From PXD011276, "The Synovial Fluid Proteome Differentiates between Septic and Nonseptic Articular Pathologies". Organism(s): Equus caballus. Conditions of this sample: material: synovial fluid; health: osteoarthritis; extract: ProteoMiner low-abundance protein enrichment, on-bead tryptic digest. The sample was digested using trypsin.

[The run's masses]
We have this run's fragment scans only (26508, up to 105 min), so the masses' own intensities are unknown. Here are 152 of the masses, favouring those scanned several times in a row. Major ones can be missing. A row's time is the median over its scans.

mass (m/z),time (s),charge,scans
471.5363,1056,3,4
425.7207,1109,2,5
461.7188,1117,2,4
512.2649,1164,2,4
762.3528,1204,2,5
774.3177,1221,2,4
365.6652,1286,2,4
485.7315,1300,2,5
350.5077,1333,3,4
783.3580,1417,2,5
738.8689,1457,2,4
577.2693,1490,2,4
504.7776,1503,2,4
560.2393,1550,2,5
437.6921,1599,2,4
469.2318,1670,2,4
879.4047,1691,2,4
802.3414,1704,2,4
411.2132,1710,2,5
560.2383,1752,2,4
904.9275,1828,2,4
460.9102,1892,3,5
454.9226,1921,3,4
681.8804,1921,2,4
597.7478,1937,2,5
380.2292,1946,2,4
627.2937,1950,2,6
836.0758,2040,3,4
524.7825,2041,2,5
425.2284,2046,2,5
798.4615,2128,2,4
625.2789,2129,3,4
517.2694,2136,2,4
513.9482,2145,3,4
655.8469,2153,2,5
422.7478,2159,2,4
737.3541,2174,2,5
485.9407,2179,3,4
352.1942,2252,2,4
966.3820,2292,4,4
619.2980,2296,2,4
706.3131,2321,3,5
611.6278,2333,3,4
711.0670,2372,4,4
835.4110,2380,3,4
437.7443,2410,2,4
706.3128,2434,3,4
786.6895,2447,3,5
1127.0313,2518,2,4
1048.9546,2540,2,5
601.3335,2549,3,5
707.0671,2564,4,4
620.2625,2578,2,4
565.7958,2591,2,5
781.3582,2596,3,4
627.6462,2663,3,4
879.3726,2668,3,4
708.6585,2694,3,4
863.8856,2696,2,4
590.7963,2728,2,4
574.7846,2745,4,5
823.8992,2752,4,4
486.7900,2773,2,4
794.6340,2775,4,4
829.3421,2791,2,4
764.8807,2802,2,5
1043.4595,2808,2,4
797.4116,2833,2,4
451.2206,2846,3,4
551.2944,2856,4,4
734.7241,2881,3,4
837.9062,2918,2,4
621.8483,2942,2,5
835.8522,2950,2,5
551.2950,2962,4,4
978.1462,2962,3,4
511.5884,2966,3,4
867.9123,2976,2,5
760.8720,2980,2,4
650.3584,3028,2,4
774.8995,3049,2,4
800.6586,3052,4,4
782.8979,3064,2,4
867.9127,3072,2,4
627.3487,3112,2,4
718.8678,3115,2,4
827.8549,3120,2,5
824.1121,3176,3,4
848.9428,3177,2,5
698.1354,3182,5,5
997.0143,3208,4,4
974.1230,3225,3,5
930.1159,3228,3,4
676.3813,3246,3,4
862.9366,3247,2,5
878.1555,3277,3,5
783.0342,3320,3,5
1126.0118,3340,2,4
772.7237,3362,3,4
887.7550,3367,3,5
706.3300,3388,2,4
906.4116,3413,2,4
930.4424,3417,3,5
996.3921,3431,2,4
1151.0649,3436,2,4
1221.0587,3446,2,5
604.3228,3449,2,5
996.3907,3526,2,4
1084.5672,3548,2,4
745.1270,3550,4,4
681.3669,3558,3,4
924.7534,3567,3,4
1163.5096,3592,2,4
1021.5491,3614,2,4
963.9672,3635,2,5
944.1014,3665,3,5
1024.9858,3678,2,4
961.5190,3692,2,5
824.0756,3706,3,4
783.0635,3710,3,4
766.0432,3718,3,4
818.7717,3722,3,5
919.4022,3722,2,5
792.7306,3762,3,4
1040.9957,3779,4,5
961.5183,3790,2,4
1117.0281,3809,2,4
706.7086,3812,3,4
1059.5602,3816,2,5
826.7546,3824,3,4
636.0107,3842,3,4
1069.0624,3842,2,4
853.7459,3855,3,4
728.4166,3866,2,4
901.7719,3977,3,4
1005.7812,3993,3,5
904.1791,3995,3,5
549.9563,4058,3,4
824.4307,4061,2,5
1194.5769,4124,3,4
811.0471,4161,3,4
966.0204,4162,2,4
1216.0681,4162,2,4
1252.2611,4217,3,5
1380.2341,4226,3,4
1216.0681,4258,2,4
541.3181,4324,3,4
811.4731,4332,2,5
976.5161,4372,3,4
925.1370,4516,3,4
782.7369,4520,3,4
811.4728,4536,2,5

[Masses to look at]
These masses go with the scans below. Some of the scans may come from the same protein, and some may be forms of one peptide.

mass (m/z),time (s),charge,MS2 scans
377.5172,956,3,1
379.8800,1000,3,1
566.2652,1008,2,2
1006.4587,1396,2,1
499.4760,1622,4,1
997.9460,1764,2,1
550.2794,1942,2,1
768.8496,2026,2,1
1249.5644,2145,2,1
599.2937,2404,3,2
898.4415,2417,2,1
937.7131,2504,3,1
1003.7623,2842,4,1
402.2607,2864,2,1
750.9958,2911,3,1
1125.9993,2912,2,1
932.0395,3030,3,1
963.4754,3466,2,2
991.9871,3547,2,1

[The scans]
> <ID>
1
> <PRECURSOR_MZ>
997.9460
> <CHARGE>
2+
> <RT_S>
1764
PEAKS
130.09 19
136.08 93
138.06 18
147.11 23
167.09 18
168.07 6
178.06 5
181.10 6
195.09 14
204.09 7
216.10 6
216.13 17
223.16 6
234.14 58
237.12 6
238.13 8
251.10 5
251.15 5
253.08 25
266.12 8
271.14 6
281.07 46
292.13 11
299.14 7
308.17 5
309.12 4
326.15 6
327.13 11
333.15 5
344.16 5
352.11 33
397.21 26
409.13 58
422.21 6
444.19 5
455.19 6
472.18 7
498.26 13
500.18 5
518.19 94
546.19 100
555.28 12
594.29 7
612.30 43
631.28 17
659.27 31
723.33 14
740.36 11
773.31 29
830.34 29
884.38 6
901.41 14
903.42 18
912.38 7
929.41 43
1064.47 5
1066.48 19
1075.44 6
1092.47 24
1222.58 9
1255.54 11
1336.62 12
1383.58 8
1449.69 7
Fragment annotation: y1 +K = 147.11 | y2 +S = 234.14 | y3 +Y = 397.21 | y4 +T = 498.26 | y5 +G = 555.28 | y6 +G = 612.30 | y7 +Q = 740.36 | y8 +Y = 903.42 | y9 +Y = 1066.48 | y11 +GV = 1222.58 | y12 +N = 1336.62 | y13 +L = 1449.69 | b2 +C(pyrocam)H = 281.07 | b3 +A = 352.11 | b4 +G = 409.13 | b5 +H = 546.19 | b6 +L = 659.27 | b7 +N = 773.31 | b8 +G = 830.34 | b9 +V = 929.41 | b10 +Y = 1092.47 | b11 +Y = 1255.54 | b12 +Q = 1383.58 | y1-NH3 = 130.09 | y2-H2O = 216.13 | y6-H2O = 594.29 | y7-NH3 = 723.33 | b9-NH3 = 912.38 | b10-NH3 = 1075.44 | a2 = 253.08 | a5 = 518.19 | a6 = 631.28 | a9 = 901.41 | a10 = 1064.47 | GH-CO internal = 167.09 | GH internal = 195.09 | GGT internal = 216.10 | HL-CO internal = 223.16 | YS internal = 251.10 | HL internal = 251.15 | HAG internal = 266.12 | NGV internal = 271.14 | YQ internal = 292.13 | YY-CO internal = 299.14 | GHL internal = 308.17 | YY internal = 327.13 | QGGT internal = 344.16 | GHLN internal = 422.21 | YYQ internal = 455.19 | Y immonium = 136.08
Match: C(pyrocam)HAGHLNGVYYQGGTYSK - medium, 75% / another sequence or form - very low, 25%

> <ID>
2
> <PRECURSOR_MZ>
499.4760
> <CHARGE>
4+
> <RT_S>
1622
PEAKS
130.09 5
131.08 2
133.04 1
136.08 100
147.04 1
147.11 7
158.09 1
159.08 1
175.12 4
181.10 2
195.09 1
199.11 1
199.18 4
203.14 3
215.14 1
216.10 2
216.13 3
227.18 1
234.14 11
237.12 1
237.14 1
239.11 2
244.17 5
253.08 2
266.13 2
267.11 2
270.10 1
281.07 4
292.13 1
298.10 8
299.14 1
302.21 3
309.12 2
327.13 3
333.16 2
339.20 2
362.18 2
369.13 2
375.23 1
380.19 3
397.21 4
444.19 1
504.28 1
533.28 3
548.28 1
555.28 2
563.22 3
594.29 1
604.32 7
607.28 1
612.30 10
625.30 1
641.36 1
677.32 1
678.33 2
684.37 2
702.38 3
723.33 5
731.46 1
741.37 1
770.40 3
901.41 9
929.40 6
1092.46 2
Fragment annotation: y1 +K = 147.11 | y2 +S = 234.14 | y3 +Y = 397.21 | y3^2+ = 199.11 | y5 +GT = 555.28 | y6 +G = 612.30 | b2 +C(pyrocam)H = 281.07 | b9 = 929.40 | b10 +Y = 1092.46 | y1-NH3 = 130.09 | y2-H2O = 216.13 | y6-H2O = 594.29 | y7-NH3 = 723.33 | a2 = 253.08 | a9 = 901.41 | GT-CO internal = 131.08 | GT internal = 159.08 | GH internal = 195.09 | GGT internal = 216.10 | HAG internal = 266.13 | YQ internal = 292.13 | Y immonium = 136.08
Match: C(pyrocam)HAGHLNGVYYQGGTYSK - very low, 35% / another sequence or form - medium, 65%

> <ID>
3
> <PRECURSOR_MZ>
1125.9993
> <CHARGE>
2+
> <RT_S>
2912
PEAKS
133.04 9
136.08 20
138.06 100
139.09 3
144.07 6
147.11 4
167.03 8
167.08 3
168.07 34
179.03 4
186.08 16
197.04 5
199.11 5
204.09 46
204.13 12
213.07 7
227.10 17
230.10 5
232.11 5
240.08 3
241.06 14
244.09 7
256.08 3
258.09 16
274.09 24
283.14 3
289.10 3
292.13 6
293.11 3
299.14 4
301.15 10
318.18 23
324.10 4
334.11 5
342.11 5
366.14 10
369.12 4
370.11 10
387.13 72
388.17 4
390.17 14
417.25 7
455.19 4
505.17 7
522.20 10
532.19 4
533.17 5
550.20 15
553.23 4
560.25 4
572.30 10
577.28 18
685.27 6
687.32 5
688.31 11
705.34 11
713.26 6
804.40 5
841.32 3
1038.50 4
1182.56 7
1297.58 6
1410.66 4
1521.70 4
Fragment annotation: y1 +K = 147.11 | y2 +G = 204.13 | y3 +N = 318.18 | y4 +V = 417.25 | y5 +C(cam) = 577.28 | y6 +Q = 705.34 | y7 +V = 804.40 | y9 +SF = 1038.50 | y11 +GS = 1182.56 | y12 +D = 1297.58 | y13 +L = 1410.66 | b2 +C(cam)P = 258.09 | b3 +E = 387.13 | b4 +Y = 550.20 | b5 +Y = 713.26 | b6 +Q = 841.32 | y3-NH3 = 301.15 | y5-NH3 = 560.25 | y6-NH3 = 688.31 | y14-NH3 = 1521.70 | b2-H2O = 240.08 | b3-H2O = 369.12 | b4-H2O = 532.19 | a1 = 133.04 | a2 = 230.10 | a4 = 522.20 | a5 = 685.27 | VQC(cam) internal = 388.17 | PEY internal = 390.17 | YYQ internal = 455.19 | PEYY internal = 553.23 | Y immonium = 136.08
Match: C(cam)PEYYQLDGSSFVQC(cam)VNGK - medium, 75% / another sequence or form - very low, 25%

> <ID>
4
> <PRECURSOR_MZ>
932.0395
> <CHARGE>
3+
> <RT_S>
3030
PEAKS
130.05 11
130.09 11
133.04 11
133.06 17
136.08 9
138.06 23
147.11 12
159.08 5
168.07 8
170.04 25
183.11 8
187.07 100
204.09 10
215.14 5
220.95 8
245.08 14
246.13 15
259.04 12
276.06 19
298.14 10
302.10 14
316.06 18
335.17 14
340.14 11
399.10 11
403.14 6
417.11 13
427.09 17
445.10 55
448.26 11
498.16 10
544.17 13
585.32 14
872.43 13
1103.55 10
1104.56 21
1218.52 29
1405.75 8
Fragment annotation: y1 +K = 147.11 | y3 +GM = 335.17 | y4 +L = 448.26 | y5 +H = 585.32 | y8 +GTE = 872.43 | y11 +GC(cam)E = 1218.52 | b2 +C(pyrocam)D = 259.04 | b3 +G = 316.06 | b4 +E = 445.10 | b5 +V = 544.17 | y1-NH3 = 130.09 | b4-H2O = 427.09 | a4 = 417.11 | DGE internal = 302.10 | TGED internal = 403.14 | C(cam) immonium = 133.04
Match: C(pyrocam)DGEVDC(cam)ITGEDEIGC(cam)EGTEHLGMK - low, 40% / another sequence or form - low, 60%

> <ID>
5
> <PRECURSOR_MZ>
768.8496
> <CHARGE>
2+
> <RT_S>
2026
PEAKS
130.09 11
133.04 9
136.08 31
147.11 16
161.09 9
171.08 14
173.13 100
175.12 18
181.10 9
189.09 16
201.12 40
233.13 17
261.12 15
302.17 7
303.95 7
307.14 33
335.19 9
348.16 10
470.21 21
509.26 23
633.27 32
Fragment annotation: none made
Match: no confident match

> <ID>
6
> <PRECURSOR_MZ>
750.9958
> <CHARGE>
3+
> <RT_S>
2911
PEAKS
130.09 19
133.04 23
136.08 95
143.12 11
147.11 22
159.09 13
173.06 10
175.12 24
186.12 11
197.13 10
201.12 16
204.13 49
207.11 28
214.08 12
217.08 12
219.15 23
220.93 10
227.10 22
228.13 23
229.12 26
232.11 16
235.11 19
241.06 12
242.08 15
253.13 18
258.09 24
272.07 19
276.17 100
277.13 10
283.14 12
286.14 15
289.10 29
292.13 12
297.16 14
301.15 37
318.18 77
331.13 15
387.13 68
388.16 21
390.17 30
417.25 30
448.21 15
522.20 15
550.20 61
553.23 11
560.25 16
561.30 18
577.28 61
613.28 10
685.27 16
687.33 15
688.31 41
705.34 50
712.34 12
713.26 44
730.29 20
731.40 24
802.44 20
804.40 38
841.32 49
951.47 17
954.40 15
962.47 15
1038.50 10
Fragment annotation: y1 +K = 147.11 | y2 +G = 204.13 | y3 +N = 318.18 | y4 +V = 417.25 | y5 +C(cam) = 577.28 | y6 +Q = 705.34 | y7 +V = 804.40 | y8 +F = 951.47 | y9 +S = 1038.50 | b2 +C(cam)P = 258.09 | b3 +E = 387.13 | b4 +Y = 550.20 | b5 +Y = 713.26 | b6 +Q = 841.32 | b7 +L = 954.40 | y1-NH3 = 130.09 | y2-H2O = 186.12 | y3-NH3 = 301.15 | y5-NH3 = 560.25 | y6-NH3 = 688.31 | a1 = 133.04 | a4 = 522.20 | a5 = 685.27 | DG internal = 173.06 | LD-CO internal = 201.12 | SF-CO internal = 207.11 | PE internal = 227.10 | VQ internal = 228.13 | LD internal = 229.12 | SF internal = 235.11 | LDG internal = 286.14 | QC(cam) internal = 289.10 | YQ internal = 292.13 | VQC(cam) internal = 388.16 | PEY internal = 390.17 | PEYY internal = 553.23 | Y immonium = 136.08
Match: C(cam)PEYYQLDGSSFVQC(cam)VNGK - medium, 75% / another sequence or form - very low, 25%

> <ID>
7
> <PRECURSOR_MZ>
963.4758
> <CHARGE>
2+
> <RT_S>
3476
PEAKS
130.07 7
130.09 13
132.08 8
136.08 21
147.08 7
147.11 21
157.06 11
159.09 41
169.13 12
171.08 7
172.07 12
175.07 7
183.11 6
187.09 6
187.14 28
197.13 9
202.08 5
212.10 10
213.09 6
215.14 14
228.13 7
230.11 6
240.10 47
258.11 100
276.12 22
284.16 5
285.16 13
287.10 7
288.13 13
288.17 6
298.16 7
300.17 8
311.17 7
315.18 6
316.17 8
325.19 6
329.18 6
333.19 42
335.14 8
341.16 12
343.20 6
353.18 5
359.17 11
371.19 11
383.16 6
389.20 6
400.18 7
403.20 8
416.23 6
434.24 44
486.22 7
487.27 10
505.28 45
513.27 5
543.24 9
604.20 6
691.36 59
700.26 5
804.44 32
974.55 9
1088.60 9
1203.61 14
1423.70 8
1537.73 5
Fragment annotation: y1 +K = 147.11 | y2 +W = 333.19 | y3 +T = 434.24 | y4 +A = 505.28 | y5 +W = 691.36 | y6 +I = 804.44 | y8 +GI = 974.55 | y9 +N = 1088.60 | y10 +D = 1203.61 | y12 +GY = 1423.70 | y13 +N = 1537.73 | b2 +SS = 175.07 | b3 +T = 276.12 | b4 +L = 389.20 | y1-NH3 = 130.09 | y2-H2O = 315.18 | y2-NH3 = 316.17 | y3-H2O = 416.23 | y4-H2O = 487.27 | b2-H2O = 157.06 | b3-H2O = 258.11 | b4-H2O = 371.19 | b5-NH3 = 486.22 | b6-NH3 = 543.24 | a2 = 147.08 | NG internal = 172.07 | TL-CO internal = 187.14 | TL-H2O internal = 197.13 | TL internal = 215.14 | LN internal = 228.13 | LNG internal = 285.16 | DNG internal = 287.10 | TW internal = 288.13 | IW internal = 300.17 | TLN-H2O internal = 311.17 | TLN internal = 329.18 | NGY internal = 335.14 | WAT-H2O internal = 341.16 | WAT internal = 359.17 | DNGI internal = 400.18 | Y immonium = 136.08 | W immonium = 159.09
Match: SSTLNGYDNGIIWATWK - high, 99%

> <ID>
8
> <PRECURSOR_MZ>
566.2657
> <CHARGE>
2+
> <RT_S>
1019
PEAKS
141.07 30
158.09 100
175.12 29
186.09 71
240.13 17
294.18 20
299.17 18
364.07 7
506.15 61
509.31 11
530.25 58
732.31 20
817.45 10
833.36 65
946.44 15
Fragment annotation: y1 +R = 175.12 | y4 +HMS = 530.25 | y6 +SN(deam) = 732.31 | y7 +T = 833.36 | y8 +I = 946.44 | b2 +NA = 186.09 | b3 +I = 299.17 | a2 = 158.09
Match: NAITSN(deam)HMSR - high, 98%

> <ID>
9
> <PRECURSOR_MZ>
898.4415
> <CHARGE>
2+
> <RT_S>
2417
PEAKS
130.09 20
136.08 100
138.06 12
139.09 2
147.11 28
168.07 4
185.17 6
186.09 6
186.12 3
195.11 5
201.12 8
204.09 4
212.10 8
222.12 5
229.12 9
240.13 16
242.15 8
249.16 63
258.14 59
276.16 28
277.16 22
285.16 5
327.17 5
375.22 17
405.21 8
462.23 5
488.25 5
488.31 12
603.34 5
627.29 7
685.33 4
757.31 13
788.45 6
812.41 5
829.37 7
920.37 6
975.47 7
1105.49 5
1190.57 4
Fragment annotation: y1 +K = 147.11 | y2 +E = 276.16 | y3 +V = 375.22 | y4 +L = 488.31 | y5 +D(al) = 627.29 | y7 +GK = 812.41 | y8 +Y = 975.47 | b2 +YL = 277.16 | b3 +Q = 405.21 | y1-NH3 = 130.09 | y2-H2O = 258.14 | a2 = 249.16 | GK internal = 186.12 | TV internal = 201.12 | VE internal = 229.12 | LQ internal = 242.15 | Y immonium = 136.08
Match: YLQTVTDYGKDLVEK and an aluminium ion in place of three protons (+23.958 Da), position not fixed by the fragments - fairly high, 90%

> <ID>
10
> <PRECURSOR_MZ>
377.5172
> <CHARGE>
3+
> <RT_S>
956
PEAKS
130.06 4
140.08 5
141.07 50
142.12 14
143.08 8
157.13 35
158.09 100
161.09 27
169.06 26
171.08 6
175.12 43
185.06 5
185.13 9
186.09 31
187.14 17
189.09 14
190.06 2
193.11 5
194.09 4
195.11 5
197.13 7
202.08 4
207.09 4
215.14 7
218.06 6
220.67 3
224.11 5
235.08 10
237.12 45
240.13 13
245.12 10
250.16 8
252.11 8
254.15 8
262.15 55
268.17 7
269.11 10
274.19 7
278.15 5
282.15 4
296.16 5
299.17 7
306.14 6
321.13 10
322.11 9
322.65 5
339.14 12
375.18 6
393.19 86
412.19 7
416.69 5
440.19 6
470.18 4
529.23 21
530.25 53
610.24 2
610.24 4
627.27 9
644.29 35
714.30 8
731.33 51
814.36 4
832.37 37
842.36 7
Against scan 8, the neutral mass is about 0.99 Da lighter. Shared peaks include scan 8's b2, b3, y1 and y4. Moved by the same mass: that scan's y6 to 731.33, y7 to 832.37.
Fragment annotation: y1 +R = 175.12 | y2 +S = 262.15 | y3 +M = 393.19 | y4 +H = 530.25 | y5 +N = 644.29 | y5^2+ = 322.65 | y6 +S = 731.33 | y7 +T = 832.37 | y7^2+ = 416.69 | b2 +NA = 186.09 | b3 +I = 299.17 | y2-NH3 = 245.12 | y3-H2O = 375.18 | y5-NH3 = 627.27 | y6-NH3 = 714.30 | y7-H2O = 814.36 | b2-NH3 = 169.06 | b3-NH3 = 282.15 | a2 = 158.09 | AI-CO internal = 157.13 | TS-CO internal = 161.09 | TS-H2O internal = 171.08 | AI internal = 185.13 | IT-CO internal = 187.14 | TS internal = 189.09 | IT-H2O internal = 197.13 | SN internal = 202.08 | IT internal = 215.14 | NH-CO internal = 224.11 | NH internal = 252.11 | HM internal = 269.11 | SNH-H2O internal = 321.13 | SNH internal = 339.14 | TSNH internal = 440.19 | SNHM internal = 470.18
Match: NAITSNHMSR - high, 99%

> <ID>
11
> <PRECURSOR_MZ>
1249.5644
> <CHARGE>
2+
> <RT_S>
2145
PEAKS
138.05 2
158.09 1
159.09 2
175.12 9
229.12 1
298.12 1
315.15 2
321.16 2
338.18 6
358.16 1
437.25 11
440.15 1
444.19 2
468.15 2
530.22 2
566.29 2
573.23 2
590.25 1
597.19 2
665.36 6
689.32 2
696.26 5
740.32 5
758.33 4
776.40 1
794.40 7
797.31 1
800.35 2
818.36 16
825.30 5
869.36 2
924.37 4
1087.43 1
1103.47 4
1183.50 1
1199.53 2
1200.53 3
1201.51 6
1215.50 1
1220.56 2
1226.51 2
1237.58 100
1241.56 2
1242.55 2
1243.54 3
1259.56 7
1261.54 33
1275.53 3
Fragment annotation: none made
Match: unidentified

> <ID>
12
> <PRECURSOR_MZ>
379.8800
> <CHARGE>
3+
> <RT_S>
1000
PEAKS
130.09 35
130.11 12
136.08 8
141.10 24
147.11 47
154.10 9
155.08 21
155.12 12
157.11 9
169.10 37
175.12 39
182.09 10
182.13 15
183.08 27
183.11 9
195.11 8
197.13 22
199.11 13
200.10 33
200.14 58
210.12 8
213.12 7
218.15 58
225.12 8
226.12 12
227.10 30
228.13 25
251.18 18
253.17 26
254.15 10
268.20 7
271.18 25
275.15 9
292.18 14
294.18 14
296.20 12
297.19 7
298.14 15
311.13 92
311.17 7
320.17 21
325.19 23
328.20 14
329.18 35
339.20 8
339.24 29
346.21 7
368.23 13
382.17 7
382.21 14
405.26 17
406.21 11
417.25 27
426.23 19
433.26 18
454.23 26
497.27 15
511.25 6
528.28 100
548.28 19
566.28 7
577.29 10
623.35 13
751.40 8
Fragment annotation: y1 +K = 147.11 | y2 +A = 218.15 | y3 +Q = 346.21 | y4 +A = 417.25 | y5 +Q(-nh3) = 528.28 | b2 +AK = 200.14 | b3 +A = 271.18 | b4 +P = 368.23 | b5 +E = 497.27 | y1-NH3 = 130.09 | y3-H2O = 328.20 | y3-NH3 = 329.18 | y5-NH3 = 511.25 | b2-H2O = 182.13 | b2-NH3 = 183.11 | b3-H2O = 253.17 | b3-NH3 = 254.15 | KAP internal = 297.19 | APE internal = 298.14 | Q(-nh3)AQ internal = 311.13 | Q(-nh3)AQA internal = 382.17 | KAPE internal = 426.23
Match: AKAPELQ(-nh3)AQAK - medium, 75% / another sequence or form - very low, 25%

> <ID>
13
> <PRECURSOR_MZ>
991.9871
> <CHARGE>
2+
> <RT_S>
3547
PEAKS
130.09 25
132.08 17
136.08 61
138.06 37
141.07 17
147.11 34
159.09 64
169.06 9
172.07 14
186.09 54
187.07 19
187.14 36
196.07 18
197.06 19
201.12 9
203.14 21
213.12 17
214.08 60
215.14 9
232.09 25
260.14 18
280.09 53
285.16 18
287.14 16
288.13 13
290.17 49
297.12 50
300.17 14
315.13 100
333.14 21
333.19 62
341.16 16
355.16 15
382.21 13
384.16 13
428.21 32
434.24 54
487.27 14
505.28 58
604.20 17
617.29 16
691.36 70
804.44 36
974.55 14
Relative to scan 7, the neutral mass is about 57.02 Da heavier. The peaks in common include scan 7's y1, y2, y3, y4, y5, y6 and y8. Moved by the same mass: that scan's b2 to 232.09, b3 to 333.14.
Fragment annotation: y1 +K = 147.11 | y2 +W = 333.19 | y3 +T = 434.24 | y4 +A = 505.28 | y5 +W = 691.36 | y6 +I = 804.44 | y8 +GI = 974.55 | b2 +(cam)-SS = 232.09 | b3 +T = 333.14 | b6 +LNG = 617.29 | y1-NH3 = 130.09 | y4-H2O = 487.27 | b2-H2O = 214.08 | b3-H2O = 315.13 | b4-H2O = 428.21 | NG internal = 172.07 | TL-CO internal = 187.14 | TL internal = 215.14 | TW-CO internal = 260.14 | LNG internal = 285.16 | TW internal = 288.13 | IW internal = 300.17 | Y immonium = 136.08 | W immonium = 159.09
Match: (cam)-SSTLNGYDNGIIWATWK - medium, 75% / another sequence or form - very low, 25%

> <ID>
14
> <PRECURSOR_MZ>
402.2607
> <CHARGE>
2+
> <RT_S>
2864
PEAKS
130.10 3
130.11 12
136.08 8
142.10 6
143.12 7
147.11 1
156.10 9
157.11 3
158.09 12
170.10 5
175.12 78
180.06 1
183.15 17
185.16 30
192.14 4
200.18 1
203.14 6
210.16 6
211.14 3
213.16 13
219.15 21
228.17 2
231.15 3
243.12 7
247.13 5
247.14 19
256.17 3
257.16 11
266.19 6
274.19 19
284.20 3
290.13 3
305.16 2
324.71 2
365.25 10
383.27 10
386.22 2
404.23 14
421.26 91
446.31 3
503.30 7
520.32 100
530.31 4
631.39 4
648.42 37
Fragment annotation: y1 +R = 175.12 | y2 +V = 274.19 | y3 +F = 421.26 | y4 +V = 520.32 | b3 +GLL = 284.20 | b4 +V = 383.27 | y1-H2O = 157.11 | y1-NH3 = 158.09 | y2-NH3 = 257.16 | y3-NH3 = 404.23 | y4-NH3 = 503.30 | b3-H2O = 266.19 | b4-H2O = 365.25 | a2 = 143.12 | LV-CO internal = 185.16 | LV internal = 213.16 | VF-CO internal = 219.15 | VF internal = 247.14
Match: GLLVFVR - high, 98%

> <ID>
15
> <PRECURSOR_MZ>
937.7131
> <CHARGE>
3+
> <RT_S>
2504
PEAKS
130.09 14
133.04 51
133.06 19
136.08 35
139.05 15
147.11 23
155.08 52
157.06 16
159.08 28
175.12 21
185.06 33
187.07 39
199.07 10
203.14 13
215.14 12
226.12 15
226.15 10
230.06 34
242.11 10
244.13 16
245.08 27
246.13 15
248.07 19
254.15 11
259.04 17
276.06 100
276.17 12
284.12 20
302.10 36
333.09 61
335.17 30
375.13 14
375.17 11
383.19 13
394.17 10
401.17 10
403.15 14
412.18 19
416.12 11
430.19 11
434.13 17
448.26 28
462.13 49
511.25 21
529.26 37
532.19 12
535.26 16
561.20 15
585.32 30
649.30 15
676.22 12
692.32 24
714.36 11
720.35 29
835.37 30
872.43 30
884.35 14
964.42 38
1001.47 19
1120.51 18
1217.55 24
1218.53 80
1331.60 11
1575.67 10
Fragment annotation: y1 +K = 147.11 | y3 +GM = 335.17 | y4 +L = 448.26 | y5 +H = 585.32 | y6 +E = 714.36 | y8 +GT = 872.43 | y9 +E = 1001.47 | y11 +GC(cam) = 1218.53 | y12 +I = 1331.60 | y14 +DE = 1575.67 | b2 +C(cam)D = 276.06 | b3 +G = 333.09 | b4 +E = 462.13 | b5 +V = 561.20 | b6 +D = 676.22 | y1-NH3 = 130.09 | a1 = 133.04 | a2 = 248.07 | a4 = 434.13 | DGE internal = 302.10 | VDC(cam) internal = 375.13 | C(cam)IT internal = 375.17 | DGEV internal = 401.17 | TGED internal = 403.15
Match: C(cam)DGEVDC(cam)ITGEDEIGC(cam)EGTEHLGMK - high, 99%

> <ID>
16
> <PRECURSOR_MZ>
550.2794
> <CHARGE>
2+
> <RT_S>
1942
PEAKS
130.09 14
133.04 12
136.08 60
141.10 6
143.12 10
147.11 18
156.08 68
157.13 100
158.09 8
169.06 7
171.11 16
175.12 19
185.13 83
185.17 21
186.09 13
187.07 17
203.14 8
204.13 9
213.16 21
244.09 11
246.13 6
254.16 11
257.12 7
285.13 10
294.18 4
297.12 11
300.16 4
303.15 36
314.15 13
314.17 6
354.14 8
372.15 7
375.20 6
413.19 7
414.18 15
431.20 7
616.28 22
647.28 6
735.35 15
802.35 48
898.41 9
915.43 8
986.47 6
Fragment annotation: y1 +H = 156.08 | y2 +F = 303.15 | y3 +Q = 431.20 | y5 +GQ = 616.28 | y7 +GE = 802.35 | y8 +I = 915.43 | y9 +A = 986.47 | b2 +IA = 185.13 | y2-H2O = 285.13 | y3-H2O = 413.19 | y3-NH3 = 414.18 | a2 = 157.13 | IG-CO internal = 143.12 | GQ-CO internal = 158.09 | GE-H2O internal = 169.06 | IG internal = 171.11 | GQ internal = 186.09 | GE internal = 187.07 | GEG internal = 244.09 | QQ internal = 257.12 | IGE internal = 300.16 | GQQ internal = 314.15 | GEGQ internal = 372.15
Match: IAIGEGQQFH - high, 99%

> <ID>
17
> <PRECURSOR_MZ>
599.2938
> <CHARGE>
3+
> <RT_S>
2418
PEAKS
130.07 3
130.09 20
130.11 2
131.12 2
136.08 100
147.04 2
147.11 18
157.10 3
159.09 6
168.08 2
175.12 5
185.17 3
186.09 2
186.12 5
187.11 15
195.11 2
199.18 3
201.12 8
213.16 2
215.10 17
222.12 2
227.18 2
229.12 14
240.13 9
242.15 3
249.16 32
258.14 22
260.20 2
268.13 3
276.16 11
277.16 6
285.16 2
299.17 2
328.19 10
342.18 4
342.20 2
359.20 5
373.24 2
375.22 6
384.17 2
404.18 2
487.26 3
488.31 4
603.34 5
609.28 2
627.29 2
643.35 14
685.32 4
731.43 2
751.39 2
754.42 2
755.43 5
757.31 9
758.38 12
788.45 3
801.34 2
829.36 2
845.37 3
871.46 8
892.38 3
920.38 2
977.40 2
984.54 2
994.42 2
Same neutral mass as scan 9, in a different charge state and at about the same time. A modification may sit on another residue here, which would move the fragments between the two sites. Recurring here: scan 9's b2, y1, y2, y3 and y4.
Fragment annotation: y1 +K = 147.11 | y2 +E = 276.16 | y3 +V = 375.22 | y4 +L = 488.31 | y5 +D = 603.34 | y6 +K = 731.43 | y7 +G = 788.45 | b2 +YL = 277.16 | b7 = 845.37 | y1-NH3 = 130.09 | y2-H2O = 258.14 | a2 = 249.16 | LV-CO internal = 185.17 | GK internal = 186.12 | TV internal = 201.12 | LV internal = 213.16 | DL internal = 229.12 | LQ internal = 242.15 | DLV internal = 328.19 | LVE internal = 342.20 | Y immonium = 136.08
Match: YLQTVTDYGKDLVEK and an aluminium ion in place of three protons (+23.958 Da), position not fixed by the fragments - fairly high, 90%

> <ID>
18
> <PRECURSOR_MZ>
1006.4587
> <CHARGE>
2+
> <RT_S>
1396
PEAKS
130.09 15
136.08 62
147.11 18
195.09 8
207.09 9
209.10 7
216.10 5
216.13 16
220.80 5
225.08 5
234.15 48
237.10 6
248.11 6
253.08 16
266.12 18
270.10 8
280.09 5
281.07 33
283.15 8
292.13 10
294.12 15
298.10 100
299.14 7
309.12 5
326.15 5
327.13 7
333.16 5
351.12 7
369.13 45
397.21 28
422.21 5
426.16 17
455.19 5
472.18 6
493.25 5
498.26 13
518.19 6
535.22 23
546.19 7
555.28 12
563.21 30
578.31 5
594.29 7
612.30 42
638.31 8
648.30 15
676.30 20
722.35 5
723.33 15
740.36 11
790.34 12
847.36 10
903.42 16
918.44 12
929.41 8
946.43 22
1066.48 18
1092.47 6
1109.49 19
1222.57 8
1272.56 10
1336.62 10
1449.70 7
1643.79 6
Fragment annotation: y1 +K = 147.11 | y2 +S = 234.15 | y3 +Y = 397.21 | y4 +T = 498.26 | y5 +G = 555.28 | y6 +G = 612.30 | y7 +Q = 740.36 | y8 +Y = 903.42 | y9 +Y = 1066.48 | y11 +GV = 1222.57 | y12 +N = 1336.62 | y13 +L = 1449.70 | y15 +GH = 1643.79 | b2 +C(cam)H = 298.10 | b3 +A = 369.13 | b4 +G = 426.16 | b5 +H = 563.21 | b6 +L = 676.30 | b7 +N = 790.34 | b8 +G = 847.36 | b9 +V = 946.43 | b10 +Y = 1109.49 | b11 +Y = 1272.56 | y1-NH3 = 130.09 | y2-H2O = 216.13 | y6-H2O = 594.29 | y7-H2O = 722.35 | y7-NH3 = 723.33 | b2-H2O = 280.09 | b3-H2O = 351.12 | b9-NH3 = 929.41 | b10-NH3 = 1092.47 | a2 = 270.10 | a5 = 535.22 | a6 = 648.30 | a9 = 918.44 | GH internal = 195.09 | HA internal = 209.10 | GGT internal = 216.10 | HAG internal = 266.12 | YQ internal = 292.13 | YY-CO internal = 299.14 | YY internal = 327.13 | GHLN internal = 422.21 | YYQ internal = 455.19 | Y immonium = 136.08
Match: C(cam)HAGHLNGVYYQGGTYSK - high, 99%

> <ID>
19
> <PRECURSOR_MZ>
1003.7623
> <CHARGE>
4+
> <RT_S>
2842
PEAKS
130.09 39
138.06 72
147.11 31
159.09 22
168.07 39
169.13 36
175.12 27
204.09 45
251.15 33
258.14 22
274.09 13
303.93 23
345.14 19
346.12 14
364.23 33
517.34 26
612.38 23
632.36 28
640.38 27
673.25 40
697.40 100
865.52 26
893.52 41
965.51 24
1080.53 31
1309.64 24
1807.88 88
Fragment annotation: none made
Match: unassigned

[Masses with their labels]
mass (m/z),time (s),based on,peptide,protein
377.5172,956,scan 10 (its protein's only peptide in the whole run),NAITSNHMSR,CFH (rests on one peptide)
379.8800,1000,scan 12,AKAPELQ(-nh3)AQAK (uncertain),"a variant or close relative of APOA2, if the peptide is right"
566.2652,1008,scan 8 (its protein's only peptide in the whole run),NAITSN(deam)HMSR,CFH (rests on one peptide)
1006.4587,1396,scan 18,C(cam)HAGHLNGVYYQGGTYSK,FGG
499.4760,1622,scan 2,C(pyrocam)HAGHLNGVYYQGGTYSK (only a guess),"FGG, if the peptide is right"
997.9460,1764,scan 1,C(pyrocam)HAGHLNGVYYQGGTYSK (uncertain),"FGG, if the peptide is right"
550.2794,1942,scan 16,IAIGEGQQFH,FGG
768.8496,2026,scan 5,unknown,-
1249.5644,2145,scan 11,unknown,-
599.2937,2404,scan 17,YLQTVTDYGKDLVEK with an aluminium ion in place of three protons (+23.958 Da); the site is not settled,APOA2
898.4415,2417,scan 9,YLQTVTDYGKDLVEK with an aluminium ion in place of three protons (+23.958 Da) (unlocalised),APOA2
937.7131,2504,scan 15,C(cam)DGEVDC(cam)ITGEDEIGC(cam)EGTEHLGMK,CFI
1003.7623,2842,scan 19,unknown,-
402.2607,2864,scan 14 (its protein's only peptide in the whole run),GLLVFVR,DNA-dependent protein kinase catalytic subunit (Q8WN21) (rests on one peptide)
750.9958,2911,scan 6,C(cam)PEYYQLDGSSFVQC(cam)VNGK (uncertain),-
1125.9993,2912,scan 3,C(cam)PEYYQLDGSSFVQC(cam)VNGK (uncertain),-
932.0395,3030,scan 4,C(pyrocam)DGEVDC(cam)ITGEDEIGC(cam)EGTEHLGMK (only a guess),"CFI, if the peptide is right"
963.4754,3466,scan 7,SSTLNGYDNGIIWATWK,FGG
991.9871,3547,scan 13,(cam)-SSTLNGYDNGIIWATWK (uncertain),"FGG, if the peptide is right"

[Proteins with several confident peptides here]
- Scans 7, 16 and 18: 3 peptides of Fibrinogen gamma chain (FGG, F6W2Y1). These scans cover residues 372-406 and 425-434 of its 444 residues. Scans 1, 2 and 13 may belong here too.